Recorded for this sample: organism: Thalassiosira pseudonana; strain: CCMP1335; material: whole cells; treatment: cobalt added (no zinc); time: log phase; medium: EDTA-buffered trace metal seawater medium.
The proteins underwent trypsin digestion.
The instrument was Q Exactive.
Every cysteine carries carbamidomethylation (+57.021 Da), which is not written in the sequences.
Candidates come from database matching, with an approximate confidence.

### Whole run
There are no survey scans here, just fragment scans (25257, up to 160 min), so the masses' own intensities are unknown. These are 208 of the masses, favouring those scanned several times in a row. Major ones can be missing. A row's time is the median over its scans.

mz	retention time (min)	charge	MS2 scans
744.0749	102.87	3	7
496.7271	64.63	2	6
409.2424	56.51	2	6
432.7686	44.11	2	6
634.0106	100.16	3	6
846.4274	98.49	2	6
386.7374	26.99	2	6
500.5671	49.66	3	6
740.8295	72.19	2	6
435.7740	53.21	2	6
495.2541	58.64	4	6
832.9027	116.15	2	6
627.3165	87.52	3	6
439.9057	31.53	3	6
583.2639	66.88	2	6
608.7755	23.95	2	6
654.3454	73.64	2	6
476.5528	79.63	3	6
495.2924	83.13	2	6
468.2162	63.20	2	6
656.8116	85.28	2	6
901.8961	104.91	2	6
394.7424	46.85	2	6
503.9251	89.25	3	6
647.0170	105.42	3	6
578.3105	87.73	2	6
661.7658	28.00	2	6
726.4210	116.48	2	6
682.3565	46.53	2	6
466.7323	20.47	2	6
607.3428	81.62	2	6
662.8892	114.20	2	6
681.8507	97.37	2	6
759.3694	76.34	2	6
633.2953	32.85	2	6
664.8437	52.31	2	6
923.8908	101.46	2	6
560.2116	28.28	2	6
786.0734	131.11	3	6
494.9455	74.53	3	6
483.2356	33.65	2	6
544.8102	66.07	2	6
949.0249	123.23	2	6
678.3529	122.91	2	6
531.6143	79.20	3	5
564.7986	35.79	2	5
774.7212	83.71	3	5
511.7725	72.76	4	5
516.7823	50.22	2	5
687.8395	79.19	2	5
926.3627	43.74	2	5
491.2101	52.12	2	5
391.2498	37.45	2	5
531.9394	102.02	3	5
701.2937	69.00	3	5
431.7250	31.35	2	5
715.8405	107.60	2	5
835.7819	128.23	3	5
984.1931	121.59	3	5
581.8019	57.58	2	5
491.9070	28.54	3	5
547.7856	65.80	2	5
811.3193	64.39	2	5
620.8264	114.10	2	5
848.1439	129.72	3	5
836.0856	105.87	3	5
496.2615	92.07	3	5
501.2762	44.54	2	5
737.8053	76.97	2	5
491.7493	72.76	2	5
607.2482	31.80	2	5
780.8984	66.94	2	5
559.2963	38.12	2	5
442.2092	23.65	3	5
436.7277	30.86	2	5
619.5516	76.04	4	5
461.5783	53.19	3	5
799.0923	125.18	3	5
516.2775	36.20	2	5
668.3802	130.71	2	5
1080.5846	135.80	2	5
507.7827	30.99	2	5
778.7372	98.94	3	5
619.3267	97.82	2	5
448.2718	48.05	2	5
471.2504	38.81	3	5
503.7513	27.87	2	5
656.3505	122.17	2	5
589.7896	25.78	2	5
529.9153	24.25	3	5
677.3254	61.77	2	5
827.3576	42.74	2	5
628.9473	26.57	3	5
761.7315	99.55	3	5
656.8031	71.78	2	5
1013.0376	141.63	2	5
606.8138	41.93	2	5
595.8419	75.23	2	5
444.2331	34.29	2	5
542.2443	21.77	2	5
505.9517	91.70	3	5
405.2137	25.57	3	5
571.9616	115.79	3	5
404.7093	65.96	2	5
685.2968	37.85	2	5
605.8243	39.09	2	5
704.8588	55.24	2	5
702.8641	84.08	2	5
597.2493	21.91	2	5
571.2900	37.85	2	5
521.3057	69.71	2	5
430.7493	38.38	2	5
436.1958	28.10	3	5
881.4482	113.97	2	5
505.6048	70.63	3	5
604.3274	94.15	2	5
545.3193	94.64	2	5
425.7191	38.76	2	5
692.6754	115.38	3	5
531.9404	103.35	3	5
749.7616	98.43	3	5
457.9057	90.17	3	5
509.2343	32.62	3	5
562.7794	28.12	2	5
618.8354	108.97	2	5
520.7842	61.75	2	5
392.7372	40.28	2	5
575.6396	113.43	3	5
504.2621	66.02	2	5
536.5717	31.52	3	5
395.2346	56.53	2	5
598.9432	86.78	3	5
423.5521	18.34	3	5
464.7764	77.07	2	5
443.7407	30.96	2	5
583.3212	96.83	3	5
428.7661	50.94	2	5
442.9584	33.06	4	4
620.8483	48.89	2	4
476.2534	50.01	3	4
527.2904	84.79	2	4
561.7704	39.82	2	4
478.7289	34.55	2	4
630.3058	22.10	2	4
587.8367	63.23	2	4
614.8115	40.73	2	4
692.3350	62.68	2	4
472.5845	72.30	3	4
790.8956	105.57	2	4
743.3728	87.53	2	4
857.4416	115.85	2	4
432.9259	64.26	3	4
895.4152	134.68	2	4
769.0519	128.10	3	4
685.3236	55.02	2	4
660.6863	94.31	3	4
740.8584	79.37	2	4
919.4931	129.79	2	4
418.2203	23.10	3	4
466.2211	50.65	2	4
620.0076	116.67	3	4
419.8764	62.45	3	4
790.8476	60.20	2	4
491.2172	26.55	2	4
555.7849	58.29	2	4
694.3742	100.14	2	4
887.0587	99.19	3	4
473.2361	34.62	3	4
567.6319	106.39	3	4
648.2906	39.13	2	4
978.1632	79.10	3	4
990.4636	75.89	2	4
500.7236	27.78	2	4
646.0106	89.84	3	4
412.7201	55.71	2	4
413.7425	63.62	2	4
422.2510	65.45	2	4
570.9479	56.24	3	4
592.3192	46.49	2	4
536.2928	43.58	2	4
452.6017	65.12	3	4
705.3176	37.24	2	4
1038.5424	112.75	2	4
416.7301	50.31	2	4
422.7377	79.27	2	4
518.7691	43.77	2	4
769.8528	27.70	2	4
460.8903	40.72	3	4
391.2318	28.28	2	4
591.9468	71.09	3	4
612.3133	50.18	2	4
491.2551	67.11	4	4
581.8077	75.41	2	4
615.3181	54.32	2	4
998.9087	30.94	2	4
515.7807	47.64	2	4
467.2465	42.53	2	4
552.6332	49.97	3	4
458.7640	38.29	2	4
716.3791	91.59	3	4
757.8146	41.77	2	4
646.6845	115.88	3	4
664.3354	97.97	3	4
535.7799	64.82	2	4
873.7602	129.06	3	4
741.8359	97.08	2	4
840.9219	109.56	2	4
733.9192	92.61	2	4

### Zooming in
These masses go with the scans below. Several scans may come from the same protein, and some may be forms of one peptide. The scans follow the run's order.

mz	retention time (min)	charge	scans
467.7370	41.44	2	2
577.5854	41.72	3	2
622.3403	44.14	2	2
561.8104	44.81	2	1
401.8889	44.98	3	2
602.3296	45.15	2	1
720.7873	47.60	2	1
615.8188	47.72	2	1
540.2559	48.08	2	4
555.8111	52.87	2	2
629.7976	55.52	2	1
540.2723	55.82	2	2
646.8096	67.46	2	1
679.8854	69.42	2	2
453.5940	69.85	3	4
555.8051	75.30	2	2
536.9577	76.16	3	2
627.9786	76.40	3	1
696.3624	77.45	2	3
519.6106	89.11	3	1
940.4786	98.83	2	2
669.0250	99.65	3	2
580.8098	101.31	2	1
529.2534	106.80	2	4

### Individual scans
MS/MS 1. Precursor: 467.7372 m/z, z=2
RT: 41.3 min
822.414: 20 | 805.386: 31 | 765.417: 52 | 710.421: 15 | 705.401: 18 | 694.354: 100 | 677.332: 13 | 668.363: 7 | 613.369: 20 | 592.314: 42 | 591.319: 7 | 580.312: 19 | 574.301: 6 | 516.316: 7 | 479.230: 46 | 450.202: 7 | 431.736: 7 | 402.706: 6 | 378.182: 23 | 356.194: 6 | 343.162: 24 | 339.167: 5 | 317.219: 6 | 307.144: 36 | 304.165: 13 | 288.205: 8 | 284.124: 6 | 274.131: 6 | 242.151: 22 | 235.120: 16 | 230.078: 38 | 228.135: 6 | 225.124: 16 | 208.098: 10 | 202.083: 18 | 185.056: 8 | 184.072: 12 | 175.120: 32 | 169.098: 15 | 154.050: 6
First choice: NDLLTACK, 99%
Source protein: Peroxisomal membrane protein (THAPSDRAFT_35180, B8C443, Thalassiosira pseudonana)
Interpreted peaks:
479.230 y(4)
592.314 y(5)
230.078 b(2)
307.144 y(2)
343.162 b(3)
378.182 y(3)
705.401 y(6)
202.083 a(2)
574.301 y(5)-H2O

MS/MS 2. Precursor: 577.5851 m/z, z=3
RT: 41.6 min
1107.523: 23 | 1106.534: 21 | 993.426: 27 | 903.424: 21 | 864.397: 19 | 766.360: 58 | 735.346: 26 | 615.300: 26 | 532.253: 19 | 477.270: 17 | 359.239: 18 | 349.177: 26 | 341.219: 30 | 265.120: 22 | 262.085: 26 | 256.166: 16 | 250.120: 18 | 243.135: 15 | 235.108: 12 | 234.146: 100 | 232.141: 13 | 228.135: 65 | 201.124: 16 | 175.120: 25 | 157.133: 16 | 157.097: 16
First choice: GGM(ox)EYALEEEEKDSK, 99%
Source protein: Uncharacterized protein (THAPSDRAFT_13556, B8BUM3, Thalassiosira pseudonana)
Interpreted peaks:
234.146 y(2)
993.426 y(8)
349.177 y(3)
735.346 y(6)
262.085 b(3)
1106.534 y(9)
864.397 y(7)
477.270 y(4)

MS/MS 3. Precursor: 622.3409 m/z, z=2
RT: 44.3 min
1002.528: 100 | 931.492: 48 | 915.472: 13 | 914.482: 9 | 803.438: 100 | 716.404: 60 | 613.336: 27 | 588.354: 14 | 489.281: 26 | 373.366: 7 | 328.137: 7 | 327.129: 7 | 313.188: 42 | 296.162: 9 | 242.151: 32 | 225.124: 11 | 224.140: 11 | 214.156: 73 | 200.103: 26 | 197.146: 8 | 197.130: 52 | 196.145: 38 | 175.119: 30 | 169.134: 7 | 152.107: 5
First choice: QLAQSGAVNSLR, 99%
Source protein: Uncharacterized protein (THAPSDRAFT_13556, B8BUM3, Thalassiosira pseudonana)
Interpreted peaks:
803.438 y(8)
1002.528 y(10)
214.156 a(2)
716.404 y(7)
931.492 y(9)
313.188 b(3)
242.151 b(2)
175.119 y(1)
613.336 precursor-H2O++
489.281 y(4)
200.103 internal AQ
588.354 y(5)
224.140 b(2)-H2O
225.124 b(2)-NH3
914.482 y(9)-NH3
296.162 b(3)-NH3

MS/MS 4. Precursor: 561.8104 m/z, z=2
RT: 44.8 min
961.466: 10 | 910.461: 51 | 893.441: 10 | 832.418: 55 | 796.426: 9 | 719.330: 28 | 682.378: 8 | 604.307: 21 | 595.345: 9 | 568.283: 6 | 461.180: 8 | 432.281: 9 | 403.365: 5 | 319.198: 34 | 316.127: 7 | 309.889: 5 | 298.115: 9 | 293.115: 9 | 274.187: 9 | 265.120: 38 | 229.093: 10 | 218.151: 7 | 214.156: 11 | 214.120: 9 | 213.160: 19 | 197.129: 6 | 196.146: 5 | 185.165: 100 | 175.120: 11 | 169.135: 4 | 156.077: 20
First choice: LVNNSYITAK, 99%
Source protein: Metalloprotease (ftsH, B8BVM2, Thalassiosira pseudonana)
Interpreted peaks:
185.165 a(2)
910.461 y(8)
319.198 y(3)
213.160 b(2)
893.441 y(8)-NH3
229.093 internal NN
298.115 internal NNS-H2O
432.281 y(4)
595.345 y(5)
796.426 y(7)
214.120 internal VN
682.378 y(6)
218.151 y(2)
316.127 internal NNS

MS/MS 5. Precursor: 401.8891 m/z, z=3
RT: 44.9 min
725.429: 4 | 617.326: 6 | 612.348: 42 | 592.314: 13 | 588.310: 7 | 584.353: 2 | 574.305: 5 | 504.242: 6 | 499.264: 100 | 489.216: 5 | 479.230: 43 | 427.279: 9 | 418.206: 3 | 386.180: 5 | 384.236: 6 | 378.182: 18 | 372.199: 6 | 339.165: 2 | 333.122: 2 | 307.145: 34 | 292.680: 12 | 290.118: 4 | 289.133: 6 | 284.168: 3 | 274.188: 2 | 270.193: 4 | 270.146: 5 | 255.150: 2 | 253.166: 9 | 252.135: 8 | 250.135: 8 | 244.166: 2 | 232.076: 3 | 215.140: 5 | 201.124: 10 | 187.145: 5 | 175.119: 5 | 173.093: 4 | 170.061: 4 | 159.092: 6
Compared with scan 1, the neutral mass is about 269.19 Da heavier. Recurring here: scan 1's y(2), y(3), y(4) and y(5). Moved by the same mass: that scan's b(2) to 499.264 (b(4) here), b(3) to 612.348 (b(5) here).
First choice: IRNDLLTACK, 99%
Source protein: Peroxisomal membrane protein (THAPSDRAFT_35180, B8C443, Thalassiosira pseudonana)
Interpreted peaks:
499.264 b(4)
479.230 y(4)
612.348 b(5)
307.145 y(2)
378.182 y(3)
592.314 y(5)
253.166 b(2)-NH3
250.135 b(4)++
384.236 b(3)
289.133 y(2)-H2O
386.180 internal RND
187.145 internal LT-CO
574.305 y(5)-H2O
215.140 internal LT
270.193 b(2)
290.118 y(2)-NH3
725.429 b(6)
173.093 internal TA
232.076 internal AC
584.353 a(5)
333.122 internal TAC

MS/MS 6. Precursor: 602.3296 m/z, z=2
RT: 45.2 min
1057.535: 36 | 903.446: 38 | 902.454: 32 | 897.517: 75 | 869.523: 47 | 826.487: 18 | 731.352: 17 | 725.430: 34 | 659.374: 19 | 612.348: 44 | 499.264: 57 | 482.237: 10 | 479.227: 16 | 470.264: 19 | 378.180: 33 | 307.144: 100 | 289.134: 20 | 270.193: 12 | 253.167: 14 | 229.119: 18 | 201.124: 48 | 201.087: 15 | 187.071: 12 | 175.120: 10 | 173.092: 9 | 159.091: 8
The same neutral mass as scan 5, in a different charge state and at about the same time. The peaks in common include scan 5's b(2), b(4), b(5), b(6), y(2), y(3) and y(4).
First choice: IRNDLLTACK, 99%
Source protein: Peroxisomal membrane protein (THAPSDRAFT_35180, B8C443, Thalassiosira pseudonana)
Interpreted peaks:
307.144 y(2)
897.517 b(8)
499.264 b(4)
201.124 internal DL-CO
869.523 a(8)
612.348 b(5)
1057.535 b(9)
725.430 b(6)
378.180 y(3)
289.134 y(2)-H2O
229.119 internal DL
826.487 b(7)
479.227 y(4)
253.167 b(2)-NH3
270.193 b(2)
482.237 b(4)-NH3
173.092 internal TA

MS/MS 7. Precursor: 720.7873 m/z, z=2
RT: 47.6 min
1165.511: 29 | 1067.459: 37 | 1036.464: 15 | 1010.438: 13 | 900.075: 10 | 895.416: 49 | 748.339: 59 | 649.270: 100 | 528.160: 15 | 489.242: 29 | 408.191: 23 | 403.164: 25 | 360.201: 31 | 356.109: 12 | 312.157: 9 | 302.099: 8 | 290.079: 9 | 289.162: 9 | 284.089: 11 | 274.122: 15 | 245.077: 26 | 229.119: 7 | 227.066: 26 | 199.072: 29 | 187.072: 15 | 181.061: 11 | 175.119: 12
First choice: EDEGDFVCEANR, 99%
Source protein: Uncharacterized protein (THAPSDRAFT_13556, B8BUM3, Thalassiosira pseudonana)
Interpreted peaks:
649.270 y(5)
748.339 y(6)
895.416 y(7)
1067.459 y(9)
360.201 y(3)
489.242 y(4)
245.077 b(2)
227.066 b(2)-H2O
187.072 internal EG
528.160 b(5)-H2O
1010.438 y(8)
175.119 y(1)
356.109 b(3)-H2O
284.089 internal DEG-H2O
290.079 internal CE
289.162 y(2)
302.099 internal DEG
Probable second peptide in the scan: LCEIDGDEVTCK (2+, m/z 719.81): b(2) 274.122, b(3) 403.164, y(3) 408.191, y(9) 1036.464, y(10) 1165.511

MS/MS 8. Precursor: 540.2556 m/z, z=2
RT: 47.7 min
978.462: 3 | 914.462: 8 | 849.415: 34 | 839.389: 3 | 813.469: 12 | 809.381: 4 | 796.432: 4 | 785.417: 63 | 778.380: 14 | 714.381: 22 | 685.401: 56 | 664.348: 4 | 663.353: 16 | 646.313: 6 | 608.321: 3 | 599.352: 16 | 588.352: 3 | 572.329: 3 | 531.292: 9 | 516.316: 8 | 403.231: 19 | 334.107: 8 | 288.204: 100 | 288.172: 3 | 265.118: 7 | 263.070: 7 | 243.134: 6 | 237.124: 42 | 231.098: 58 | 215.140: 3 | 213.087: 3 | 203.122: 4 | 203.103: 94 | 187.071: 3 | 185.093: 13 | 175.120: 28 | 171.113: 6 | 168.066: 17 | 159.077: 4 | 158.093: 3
First choice: TEADM(ox)IDLR, 99%
Source protein: Fucoxanthin chl a/c light-harvesting protein, major type (Lhcf10, B5YM25, Thalassiosira pseudonana)
Interpreted peaks:
288.204 y(2)
203.103 a(2)
785.417 y(7)-CH4SO
231.098 b(2)
849.415 y(7)
175.120 y(1)
714.381 y(6)-CH4SO
403.231 y(3)
599.352 y(5)-CH4SO
663.353 y(5)
778.380 y(6)
516.316 y(4)
334.107 internal ADM(ox)
914.462 y(8)-CH4SO
263.070 internal DM(ox)
159.077 internal AD-CO
187.071 internal AD
213.087 b(2)-H2O
158.093 y(1)-NH3
978.462 y(8)

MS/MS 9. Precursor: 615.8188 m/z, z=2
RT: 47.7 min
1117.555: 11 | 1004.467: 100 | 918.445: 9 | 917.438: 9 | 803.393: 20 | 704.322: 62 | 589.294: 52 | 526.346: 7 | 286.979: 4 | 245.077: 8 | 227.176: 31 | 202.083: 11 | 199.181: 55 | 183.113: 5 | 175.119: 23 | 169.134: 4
First choice: ILSNVDGEVER, 99%
Source protein: Metalloprotease (ftsH, B8BVM2, Thalassiosira pseudonana)
Interpreted peaks:
1004.467 y(9)
704.322 y(6)
199.181 a(2)
589.294 y(5)
227.176 b(2)
175.119 y(1)
803.393 y(7)
202.083 internal SN
1117.555 y(10)
918.445 y(8) iso1
917.438 y(8)

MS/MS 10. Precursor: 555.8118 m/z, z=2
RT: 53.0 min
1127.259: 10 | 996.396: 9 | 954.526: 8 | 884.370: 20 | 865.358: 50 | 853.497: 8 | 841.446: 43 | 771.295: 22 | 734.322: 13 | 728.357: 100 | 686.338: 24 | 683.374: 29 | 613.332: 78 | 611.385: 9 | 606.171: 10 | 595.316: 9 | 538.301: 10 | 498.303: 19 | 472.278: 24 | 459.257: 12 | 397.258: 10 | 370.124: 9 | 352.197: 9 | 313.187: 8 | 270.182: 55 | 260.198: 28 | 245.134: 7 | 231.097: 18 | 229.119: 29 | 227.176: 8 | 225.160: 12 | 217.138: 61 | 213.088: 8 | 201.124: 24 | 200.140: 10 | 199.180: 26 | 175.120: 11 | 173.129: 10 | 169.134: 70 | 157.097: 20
First choice: GVILDGPPGTGK, 90%
Source protein: Metalloprotease (ftsH, B8BVM2, Thalassiosira pseudonana)
Interpreted peaks:
728.357 y(8)
613.332 y(7)
270.182 b(3)
841.446 y(9)
157.097 b(2)
459.257 y(5)
538.301 y(6)-H2O
595.316 y(7)-H2O
954.526 y(10)

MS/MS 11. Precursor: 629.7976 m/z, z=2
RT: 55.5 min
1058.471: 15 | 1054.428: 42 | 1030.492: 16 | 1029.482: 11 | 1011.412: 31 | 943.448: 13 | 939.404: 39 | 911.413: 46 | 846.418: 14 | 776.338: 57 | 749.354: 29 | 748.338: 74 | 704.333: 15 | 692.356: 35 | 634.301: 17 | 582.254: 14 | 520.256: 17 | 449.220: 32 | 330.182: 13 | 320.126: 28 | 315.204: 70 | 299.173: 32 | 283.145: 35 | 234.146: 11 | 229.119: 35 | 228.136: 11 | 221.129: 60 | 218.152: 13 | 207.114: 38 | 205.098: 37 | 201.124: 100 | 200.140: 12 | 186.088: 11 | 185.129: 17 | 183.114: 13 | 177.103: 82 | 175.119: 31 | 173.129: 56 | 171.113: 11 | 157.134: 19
First choice: LSFYNNACAAK, 99%
Source protein: Uncharacterized protein (THAPSDRAFT_13556, B8BUM3, Thalassiosira pseudonana)
Interpreted peaks:
201.124 b(2)
748.338 y(7)
173.129 a(2)
911.413 y(8)
449.220 y(4)
520.256 y(5)
634.301 y(6)
1058.471 y(9)
183.114 b(2)-H2O
330.182 b(3)-H2O
218.152 y(2)
200.140 y(2)-H2O

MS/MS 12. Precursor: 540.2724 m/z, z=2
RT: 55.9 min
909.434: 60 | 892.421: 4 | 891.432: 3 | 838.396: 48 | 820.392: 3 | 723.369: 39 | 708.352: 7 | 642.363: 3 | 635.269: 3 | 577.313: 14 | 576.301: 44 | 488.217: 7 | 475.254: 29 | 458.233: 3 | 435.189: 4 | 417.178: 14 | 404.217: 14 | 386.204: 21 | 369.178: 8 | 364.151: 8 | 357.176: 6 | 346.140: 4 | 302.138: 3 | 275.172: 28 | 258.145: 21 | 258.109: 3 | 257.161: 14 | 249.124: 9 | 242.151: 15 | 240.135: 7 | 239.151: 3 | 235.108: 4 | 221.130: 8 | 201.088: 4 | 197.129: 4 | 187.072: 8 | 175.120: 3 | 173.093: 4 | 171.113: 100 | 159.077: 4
First choice: GLADFTAEQK, 99%
Source protein: J domain-containing protein (THAPSDRAFT_26957, B8BTM0, Thalassiosira pseudonana)
Interpreted peaks:
171.113 b(2)
909.434 y(8)
838.396 y(7)
576.301 y(5)
723.369 y(6)
475.254 y(4)
275.172 y(2)
386.204 y(3)-H2O
258.145 y(2)-NH3
242.151 b(3)
404.217 y(3)
257.161 y(2)-H2O
249.124 internal FT
221.130 internal FT-CO
187.072 internal AD
364.151 internal DFT
357.176 b(4)
201.088 internal AE
173.093 internal TA
346.140 internal DFT-H2O
159.077 internal AD-CO
435.189 internal ADFT
258.109 internal EQ
820.392 y(7)-H2O
302.138 internal TAE
891.432 y(8)-H2O

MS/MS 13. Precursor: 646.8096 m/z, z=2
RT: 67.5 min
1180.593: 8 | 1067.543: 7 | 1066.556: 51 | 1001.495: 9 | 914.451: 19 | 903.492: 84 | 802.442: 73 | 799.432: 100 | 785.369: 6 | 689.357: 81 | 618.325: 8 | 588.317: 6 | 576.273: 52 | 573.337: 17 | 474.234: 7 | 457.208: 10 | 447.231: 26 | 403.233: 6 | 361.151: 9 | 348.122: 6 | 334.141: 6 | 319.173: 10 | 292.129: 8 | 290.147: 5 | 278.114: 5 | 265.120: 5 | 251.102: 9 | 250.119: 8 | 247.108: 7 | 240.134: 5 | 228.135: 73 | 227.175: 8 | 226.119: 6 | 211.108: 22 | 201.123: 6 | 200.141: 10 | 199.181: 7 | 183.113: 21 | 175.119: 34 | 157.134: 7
First choice: GAYSDPEGLIDR, 99%
Source protein: Metalloprotease (THAPSDRAFT_264129, B8CC58, Thalassiosira pseudonana)
Interpreted peaks:
799.432 y(7)
175.119 y(1)
914.451 y(8)
573.337 y(5)
361.151 b(4)-H2O
1001.495 y(9)
292.129 b(3)
403.233 y(3)
290.147 y(2)

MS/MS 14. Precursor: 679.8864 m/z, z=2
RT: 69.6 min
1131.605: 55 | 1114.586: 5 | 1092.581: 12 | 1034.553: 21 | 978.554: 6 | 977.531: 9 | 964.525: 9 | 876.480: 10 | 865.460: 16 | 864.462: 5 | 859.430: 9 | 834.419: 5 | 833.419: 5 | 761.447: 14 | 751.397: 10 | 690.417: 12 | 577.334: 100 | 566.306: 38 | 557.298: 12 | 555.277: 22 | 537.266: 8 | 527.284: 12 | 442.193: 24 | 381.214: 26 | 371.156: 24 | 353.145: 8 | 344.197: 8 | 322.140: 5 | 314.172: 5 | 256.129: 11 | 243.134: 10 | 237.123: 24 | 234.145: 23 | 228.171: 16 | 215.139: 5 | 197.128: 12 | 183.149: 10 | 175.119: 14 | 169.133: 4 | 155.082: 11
First choice: KVPGTDAIPVFSK, 99%
Source protein: Peroxisomal membrane protein (THAPSDRAFT_35180, B8C443, Thalassiosira pseudonana)
Interpreted peaks:
577.334 y(5)
1131.605 y(11)
566.306 y(11)++
381.214 y(3)
371.156 internal PGTD
442.193 internal PGTDA
234.145 y(2)
555.277 internal PGTDAI
1034.553 y(10)
228.171 b(2)
690.417 y(6)
197.128 internal VP
557.298 y(11)-H2O++
256.129 internal PGT
155.082 internal PG
876.480 y(8)
977.531 y(9)
344.197 internal PVF
978.554 b(10)
1114.586 y(11)-NH3
169.133 internal VP-CO

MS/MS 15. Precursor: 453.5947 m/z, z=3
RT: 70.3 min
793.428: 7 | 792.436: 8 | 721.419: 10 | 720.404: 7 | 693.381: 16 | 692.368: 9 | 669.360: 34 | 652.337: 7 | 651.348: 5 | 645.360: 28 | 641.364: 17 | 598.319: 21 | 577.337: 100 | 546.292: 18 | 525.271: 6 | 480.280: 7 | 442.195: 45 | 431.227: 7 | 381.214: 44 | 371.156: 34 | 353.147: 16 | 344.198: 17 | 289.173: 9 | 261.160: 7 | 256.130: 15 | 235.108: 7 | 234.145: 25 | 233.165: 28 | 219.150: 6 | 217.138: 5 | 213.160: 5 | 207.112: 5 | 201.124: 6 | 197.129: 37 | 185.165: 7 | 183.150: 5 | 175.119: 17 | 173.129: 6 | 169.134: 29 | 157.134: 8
The same neutral mass as scan 14, in a different charge state. Shared peaks include that scan's y(2), y(3) and y(5).
First choice: KVPGTDAIPVFSK, 99%
Source protein: Peroxisomal membrane protein (THAPSDRAFT_35180, B8C443, Thalassiosira pseudonana)
Interpreted peaks:
577.337 y(5)
442.195 internal PGTDA
381.214 y(3)
371.156 internal PGTD
669.360 b(7)
234.145 y(2)
598.319 b(6)
344.198 internal PVF
641.364 a(7)
256.130 internal PGT
289.173 y(5)++
480.280 y(4)
652.337 b(7)-NH3
431.227 internal PVFS
651.348 b(7)-H2O

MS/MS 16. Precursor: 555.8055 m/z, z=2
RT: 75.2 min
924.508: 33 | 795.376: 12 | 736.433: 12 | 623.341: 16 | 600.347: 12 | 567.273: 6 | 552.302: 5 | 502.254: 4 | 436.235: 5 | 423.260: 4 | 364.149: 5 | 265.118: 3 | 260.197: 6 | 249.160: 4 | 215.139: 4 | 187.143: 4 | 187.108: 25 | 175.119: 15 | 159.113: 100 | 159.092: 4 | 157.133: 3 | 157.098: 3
First choice: SVSTIAEYIK, 99%
Source protein: J domain-containing protein (THAPSDRAFT_26957, B8BTM0, Thalassiosira pseudonana)
Interpreted peaks:
159.113 a(2)
924.508 y(8)
187.108 b(2)
623.341 y(5)
736.433 y(6)
260.197 y(2)
364.149 internal AEY
552.302 y(4)
423.260 y(3)
215.139 internal TI
187.143 internal TI-CO

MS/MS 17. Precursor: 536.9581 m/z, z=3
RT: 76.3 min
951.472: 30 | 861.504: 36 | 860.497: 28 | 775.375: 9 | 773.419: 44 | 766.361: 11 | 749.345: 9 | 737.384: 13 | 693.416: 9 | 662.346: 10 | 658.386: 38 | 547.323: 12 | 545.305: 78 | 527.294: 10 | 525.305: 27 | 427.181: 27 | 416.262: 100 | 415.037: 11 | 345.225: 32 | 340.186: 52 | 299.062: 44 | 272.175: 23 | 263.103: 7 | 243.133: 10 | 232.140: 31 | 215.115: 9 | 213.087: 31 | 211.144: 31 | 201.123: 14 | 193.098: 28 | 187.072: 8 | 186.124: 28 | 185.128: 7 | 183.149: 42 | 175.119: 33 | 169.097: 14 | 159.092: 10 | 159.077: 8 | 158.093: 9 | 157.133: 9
First choice: GKPLEPDVDLEAIGR, 99%
Source protein: Metalloprotease (ftsH, B8BVM2, Thalassiosira pseudonana)
Interpreted peaks:
416.262 y(4)
545.305 y(5)
340.186 internal PLE
773.419 y(7)
183.149 internal PL-CO
658.386 y(6)
175.119 y(1)
345.225 y(3)
232.140 y(2)
213.087 internal PD
211.144 internal PL
951.472 b(9)
186.124 b(2)
427.181 internal PDVD
525.305 b(5)
169.097 b(2)-NH3
737.384 b(7)
243.133 internal LE
527.294 y(5)-H2O
215.115 y(2)-NH3
157.133 internal AI-CO
158.093 y(1)-NH3
185.128 internal AI

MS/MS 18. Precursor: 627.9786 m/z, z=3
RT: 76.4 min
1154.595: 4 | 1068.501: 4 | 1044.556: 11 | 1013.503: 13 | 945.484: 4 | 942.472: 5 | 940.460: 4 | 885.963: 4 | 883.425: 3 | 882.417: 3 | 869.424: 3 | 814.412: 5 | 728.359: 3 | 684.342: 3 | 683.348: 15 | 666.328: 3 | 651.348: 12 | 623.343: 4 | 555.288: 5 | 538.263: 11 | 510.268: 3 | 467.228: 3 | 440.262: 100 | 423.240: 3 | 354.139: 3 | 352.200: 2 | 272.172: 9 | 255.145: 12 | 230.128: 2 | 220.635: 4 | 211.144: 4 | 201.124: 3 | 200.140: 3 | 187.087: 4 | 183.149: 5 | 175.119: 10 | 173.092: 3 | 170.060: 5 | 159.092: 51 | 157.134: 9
First choice: ALDTHIYQAWQDPAPR, 99%
Source protein: Uncharacterized protein (THAPSDRAFT_13556, B8BUM3, Thalassiosira pseudonana)
Interpreted peaks:
440.262 y(4)
159.092 imm W
683.348 y(6)
1013.503 b(9)
255.145 y(2)-NH3
651.348 b(6)
538.263 b(5)
175.119 y(1)
157.134 a(2)
272.172 y(2)
814.412 b(7)
942.472 b(8)
555.288 y(5)
940.460 y(8)
220.635 y(4)++
354.139 internal DTH
666.328 y(6)-NH3
869.424 y(7)
467.228 internal LDTH
510.268 a(5)
423.240 y(4)-NH3
352.200 internal THI

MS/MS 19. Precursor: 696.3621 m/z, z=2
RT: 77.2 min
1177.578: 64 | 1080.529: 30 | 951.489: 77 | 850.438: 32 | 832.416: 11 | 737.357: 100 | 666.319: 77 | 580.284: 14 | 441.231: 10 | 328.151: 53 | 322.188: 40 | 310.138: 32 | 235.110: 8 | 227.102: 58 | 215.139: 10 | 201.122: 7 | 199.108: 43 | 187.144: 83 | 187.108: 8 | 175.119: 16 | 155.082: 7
First choice: TLPETLAGSAEFR, 99%
Source protein: J domain-containing protein (THAPSDRAFT_26957, B8BTM0, Thalassiosira pseudonana)
Interpreted peaks:
737.357 y(7)
187.144 a(2)
951.489 y(9)
666.319 y(6)
1177.578 y(11)
227.102 internal PE
328.151 internal PET
199.108 internal PE-CO
322.188 y(2)
850.438 y(8)
310.138 internal PET-H2O
1080.529 y(10)
175.119 y(1)
580.284 y(11)-H2O++
215.139 b(2)
441.231 b(4)

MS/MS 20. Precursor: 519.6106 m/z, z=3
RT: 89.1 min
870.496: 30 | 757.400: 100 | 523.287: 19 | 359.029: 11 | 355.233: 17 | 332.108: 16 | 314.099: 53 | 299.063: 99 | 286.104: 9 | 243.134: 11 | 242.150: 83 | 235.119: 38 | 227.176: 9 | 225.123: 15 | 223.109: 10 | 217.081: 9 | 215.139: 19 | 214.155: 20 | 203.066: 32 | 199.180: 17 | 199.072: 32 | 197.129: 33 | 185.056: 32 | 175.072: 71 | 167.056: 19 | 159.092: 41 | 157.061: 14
First choice: DSELLQLPHFTQK at M+1, 90%
Source protein: J domain-containing protein (THAPSDRAFT_26957, B8BTM0, Thalassiosira pseudonana)
Interpreted peaks:
757.400 y(6)
242.150 internal LQ
175.072 a(2)
314.099 b(3)-H2O
235.119 internal PH
185.056 b(2)-H2O
199.072 internal SE-H2O
203.066 b(2)
214.155 internal LQ-CO
215.139 internal EL-CO
523.287 y(4)
355.233 internal LLQ
199.180 internal LL-CO
332.108 b(3)
225.123 internal EL-H2O
243.134 internal EL
227.176 internal LL
217.081 internal SE

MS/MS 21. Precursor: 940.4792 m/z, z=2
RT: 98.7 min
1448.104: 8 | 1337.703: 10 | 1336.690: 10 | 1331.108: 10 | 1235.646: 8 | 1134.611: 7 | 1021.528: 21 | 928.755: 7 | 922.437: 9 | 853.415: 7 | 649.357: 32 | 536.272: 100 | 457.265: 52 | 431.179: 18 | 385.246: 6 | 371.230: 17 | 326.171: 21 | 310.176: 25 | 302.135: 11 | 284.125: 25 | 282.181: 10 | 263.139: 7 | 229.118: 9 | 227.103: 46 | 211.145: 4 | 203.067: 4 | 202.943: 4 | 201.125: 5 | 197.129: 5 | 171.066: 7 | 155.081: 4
First choice: DSVELTTLDASVLPEYK, 99%
Source protein: J domain-containing protein (THAPSDRAFT_26957, B8BTM0, Thalassiosira pseudonana)
Interpreted peaks:
536.272 y(4)
227.103 internal PE
649.357 y(5)
284.125 b(3)-H2O
310.176 y(2)
1021.528 y(9)
431.179 b(4)
371.230 internal ASVL
302.135 b(3)
1337.703 y(12) iso1
1336.690 y(12)
229.118 internal VE
1235.646 y(11)
1134.611 y(10)
201.125 internal VE-CO
211.145 internal LP
203.067 b(2)

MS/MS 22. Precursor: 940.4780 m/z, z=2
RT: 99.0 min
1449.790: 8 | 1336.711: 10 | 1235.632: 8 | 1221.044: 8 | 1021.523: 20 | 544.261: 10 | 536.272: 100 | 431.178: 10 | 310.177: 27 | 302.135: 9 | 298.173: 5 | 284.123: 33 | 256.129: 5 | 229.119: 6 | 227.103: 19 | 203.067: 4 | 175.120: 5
Same precursor as scan 21 and at about the same time. Recurring here: scan 21's b(2), b(3), b(4), y(2), y(4), y(9) and y(12).
First choice: DSVELTTLDASVLPEYK, 99%
Source protein: J domain-containing protein (THAPSDRAFT_26957, B8BTM0, Thalassiosira pseudonana)
Interpreted peaks:
536.272 y(4)
284.123 b(3)-H2O
310.177 y(2)
1021.523 y(9)
227.103 internal PE
1336.711 y(12)
544.261 b(5)
431.178 b(4)
302.135 b(3)
1449.790 y(13)
229.119 internal VE
203.067 b(2)

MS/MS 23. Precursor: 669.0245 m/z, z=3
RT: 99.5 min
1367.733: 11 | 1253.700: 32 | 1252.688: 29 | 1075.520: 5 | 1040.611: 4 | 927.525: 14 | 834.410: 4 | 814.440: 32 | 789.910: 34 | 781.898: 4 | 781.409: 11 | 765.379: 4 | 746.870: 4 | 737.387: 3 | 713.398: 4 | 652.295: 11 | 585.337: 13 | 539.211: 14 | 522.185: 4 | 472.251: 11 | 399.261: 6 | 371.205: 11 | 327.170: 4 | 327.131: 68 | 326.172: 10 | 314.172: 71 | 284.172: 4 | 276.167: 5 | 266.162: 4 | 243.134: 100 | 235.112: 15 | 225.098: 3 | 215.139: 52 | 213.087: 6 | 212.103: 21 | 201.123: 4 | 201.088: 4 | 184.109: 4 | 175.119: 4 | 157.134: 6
First choice: LEALPNDPDLLTQLTSHK, 99%
Source protein: Metalloprotease (ftsH, B8BVM2, Thalassiosira pseudonana)
Interpreted peaks:
243.134 b(2)
314.172 b(3)
327.131 internal PND
215.139 a(2)
789.910 y(14)++
1253.700 y(11) iso1
814.440 y(7)
1252.688 y(11)
212.103 internal PN
927.525 y(8)
539.211 internal PNDPD
585.337 y(5)
472.251 y(4)
371.205 y(3)
1367.733 y(12)
652.295 internal PNDPDL
326.172 internal PDL
213.087 internal DP
713.398 y(6)
184.109 internal PN-CO
1040.611 y(9)
201.088 internal EA
266.162 y(2)-H2O
284.172 y(2)
225.098 internal SH

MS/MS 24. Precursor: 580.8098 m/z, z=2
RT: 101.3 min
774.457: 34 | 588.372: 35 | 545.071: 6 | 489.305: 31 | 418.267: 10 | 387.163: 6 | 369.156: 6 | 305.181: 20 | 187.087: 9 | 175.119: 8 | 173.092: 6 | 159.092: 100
First choice: EAWWVALGTK, 99%
Source protein: J domain-containing protein (THAPSDRAFT_26957, B8BTM0, Thalassiosira pseudonana)
Interpreted peaks:
159.092 imm W
588.372 y(6)
774.457 y(7)
489.305 y(5)
305.181 y(3)
418.267 y(4)
173.092 a(2)
369.156 b(3)-H2O
387.163 b(3)

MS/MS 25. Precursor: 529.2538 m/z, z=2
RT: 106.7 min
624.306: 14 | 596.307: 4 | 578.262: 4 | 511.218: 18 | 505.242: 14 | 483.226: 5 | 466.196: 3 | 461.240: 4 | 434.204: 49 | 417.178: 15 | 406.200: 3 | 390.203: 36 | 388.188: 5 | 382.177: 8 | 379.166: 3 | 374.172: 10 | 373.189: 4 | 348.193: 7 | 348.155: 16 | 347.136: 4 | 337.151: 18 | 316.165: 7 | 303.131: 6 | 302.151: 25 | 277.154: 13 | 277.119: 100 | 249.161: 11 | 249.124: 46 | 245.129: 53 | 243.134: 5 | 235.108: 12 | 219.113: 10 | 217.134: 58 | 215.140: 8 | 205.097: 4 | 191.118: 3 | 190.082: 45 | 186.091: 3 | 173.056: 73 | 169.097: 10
First choice: FEIYAPFGN, 99%
Source protein: Fucoxanthin chl a/c light-harvesting protein, major type (Lhcf10, B5YM25, Thalassiosira pseudonana)
Interpreted peaks:
277.119 b(2)
173.056 y(2)-NH3
217.134 internal PF-CO
245.129 internal PF
434.204 y(4)
249.124 a(2)
190.082 y(2)
390.203 b(3)
302.151 internal PFG
337.151 y(3)
417.178 y(4)-NH3
624.306 b(5)
505.242 y(5)
277.154 internal IY
235.108 internal YA
249.161 internal IY-CO
169.097 internal AP
215.140 internal EI-CO
316.165 internal APF
348.193 internal IYA
388.188 internal EIY-H2O
243.134 internal EI
373.189 internal APFG
205.097 internal FG
596.307 a(5)
406.200 internal EIY

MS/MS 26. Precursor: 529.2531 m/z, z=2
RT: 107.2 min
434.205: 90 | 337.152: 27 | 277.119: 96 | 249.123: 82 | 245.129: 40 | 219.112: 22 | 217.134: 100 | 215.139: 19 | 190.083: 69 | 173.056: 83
Same precursor as scan 25. The peaks in common include that scan's b(2), y(2), y(3) and y(4).
First choice: FEIYAPFGN, 99%
Source protein: Fucoxanthin chl a/c light-harvesting protein, major type (Lhcf10, B5YM25, Thalassiosira pseudonana)
Interpreted peaks:
217.134 internal PF-CO
277.119 b(2)
434.205 y(4)
173.056 y(2)-NH3
249.123 a(2)
190.083 y(2)
245.129 internal PF
337.152 y(3)

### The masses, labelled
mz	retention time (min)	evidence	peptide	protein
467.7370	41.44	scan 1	NDLLTACK	Peroxisomal membrane protein (B8C443)
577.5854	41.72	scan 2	GGM(ox)EYALEEEEKDSK	Uncharacterized protein (B8BUM3)
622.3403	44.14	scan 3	QLAQSGAVNSLR	Uncharacterized protein (B8BUM3)
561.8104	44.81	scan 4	LVNNSYITAK	ftsH
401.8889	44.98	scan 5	IRNDLLTACK	Peroxisomal membrane protein (B8C443)
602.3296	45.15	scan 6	IRNDLLTACK	Peroxisomal membrane protein (B8C443)
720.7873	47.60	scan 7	EDEGDFVCEANR	Uncharacterized protein (B8BUM3)
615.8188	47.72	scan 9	ILSNVDGEVER	ftsH
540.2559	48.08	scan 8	TEADM(ox)IDLR	Lhcf10
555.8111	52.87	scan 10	GVILDGPPGTGK	ftsH
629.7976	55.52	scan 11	LSFYNNACAAK	Uncharacterized protein (B8BUM3)
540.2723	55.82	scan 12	GLADFTAEQK	J domain-containing protein (B8BTM0)
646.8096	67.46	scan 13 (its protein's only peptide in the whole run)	GAYSDPEGLIDR	Metalloprotease (B8CC58) (rests on one peptide)
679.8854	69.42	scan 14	KVPGTDAIPVFSK	Peroxisomal membrane protein (B8C443)
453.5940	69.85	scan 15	KVPGTDAIPVFSK	Peroxisomal membrane protein (B8C443)
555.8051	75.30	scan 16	SVSTIAEYIK	J domain-containing protein (B8BTM0)
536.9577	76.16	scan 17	GKPLEPDVDLEAIGR	ftsH
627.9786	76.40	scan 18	ALDTHIYQAWQDPAPR	Uncharacterized protein (B8BUM3)
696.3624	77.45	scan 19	TLPETLAGSAEFR	J domain-containing protein (B8BTM0)
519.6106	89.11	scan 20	DSELLQLPHFTQK at M+1	J domain-containing protein (B8BTM0)
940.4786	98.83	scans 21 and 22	DSVELTTLDASVLPEYK	J domain-containing protein (B8BTM0)
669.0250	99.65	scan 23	LEALPNDPDLLTQLTSHK	ftsH
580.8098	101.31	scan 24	EAWWVALGTK	J domain-containing protein (B8BTM0)
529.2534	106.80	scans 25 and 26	FEIYAPFGN	Lhcf10

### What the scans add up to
- Scans 1, 5, 6, 14 and 15: 3 peptides of Peroxisomal membrane protein (THAPSDRAFT_35180, B8C443, Thalassiosira pseudonana). These scans cover residues 30-42 and 77-86 of its 131 residues.
- Scans 2, 3, 7, 11 and 18: 5 peptides of Uncharacterized protein (THAPSDRAFT_13556, B8BUM3, Thalassiosira pseudonana). These scans cover residues 34-45, 234-260, 422-433 and 442-456 of its 499 residues.
- Scans 4, 9, 10, 17 and 23: 5 peptides of Metalloprotease (ftsH, B8BVM2, Thalassiosira pseudonana). These scans cover residues 38-55, 165-176, 315-329 and 527-547 of its 581 residues.
- Scans 8, 25 and 26: 2 peptides of Fucoxanthin chl a/c light-harvesting protein, major type (Lhcf10, B5YM25, Thalassiosira pseudonana). These scans cover residues 151-159 and 193-201 of its 201 residues.
- Scans 12, 16, 19, 20, 21, 22 and 24: 6 peptides of J domain-containing protein (THAPSDRAFT_26957, B8BTM0, Thalassiosira pseudonana). These scans cover residues 248-260, 366-378, 389-398, 406-415, 481-490 and 539-555 of its 641 residues.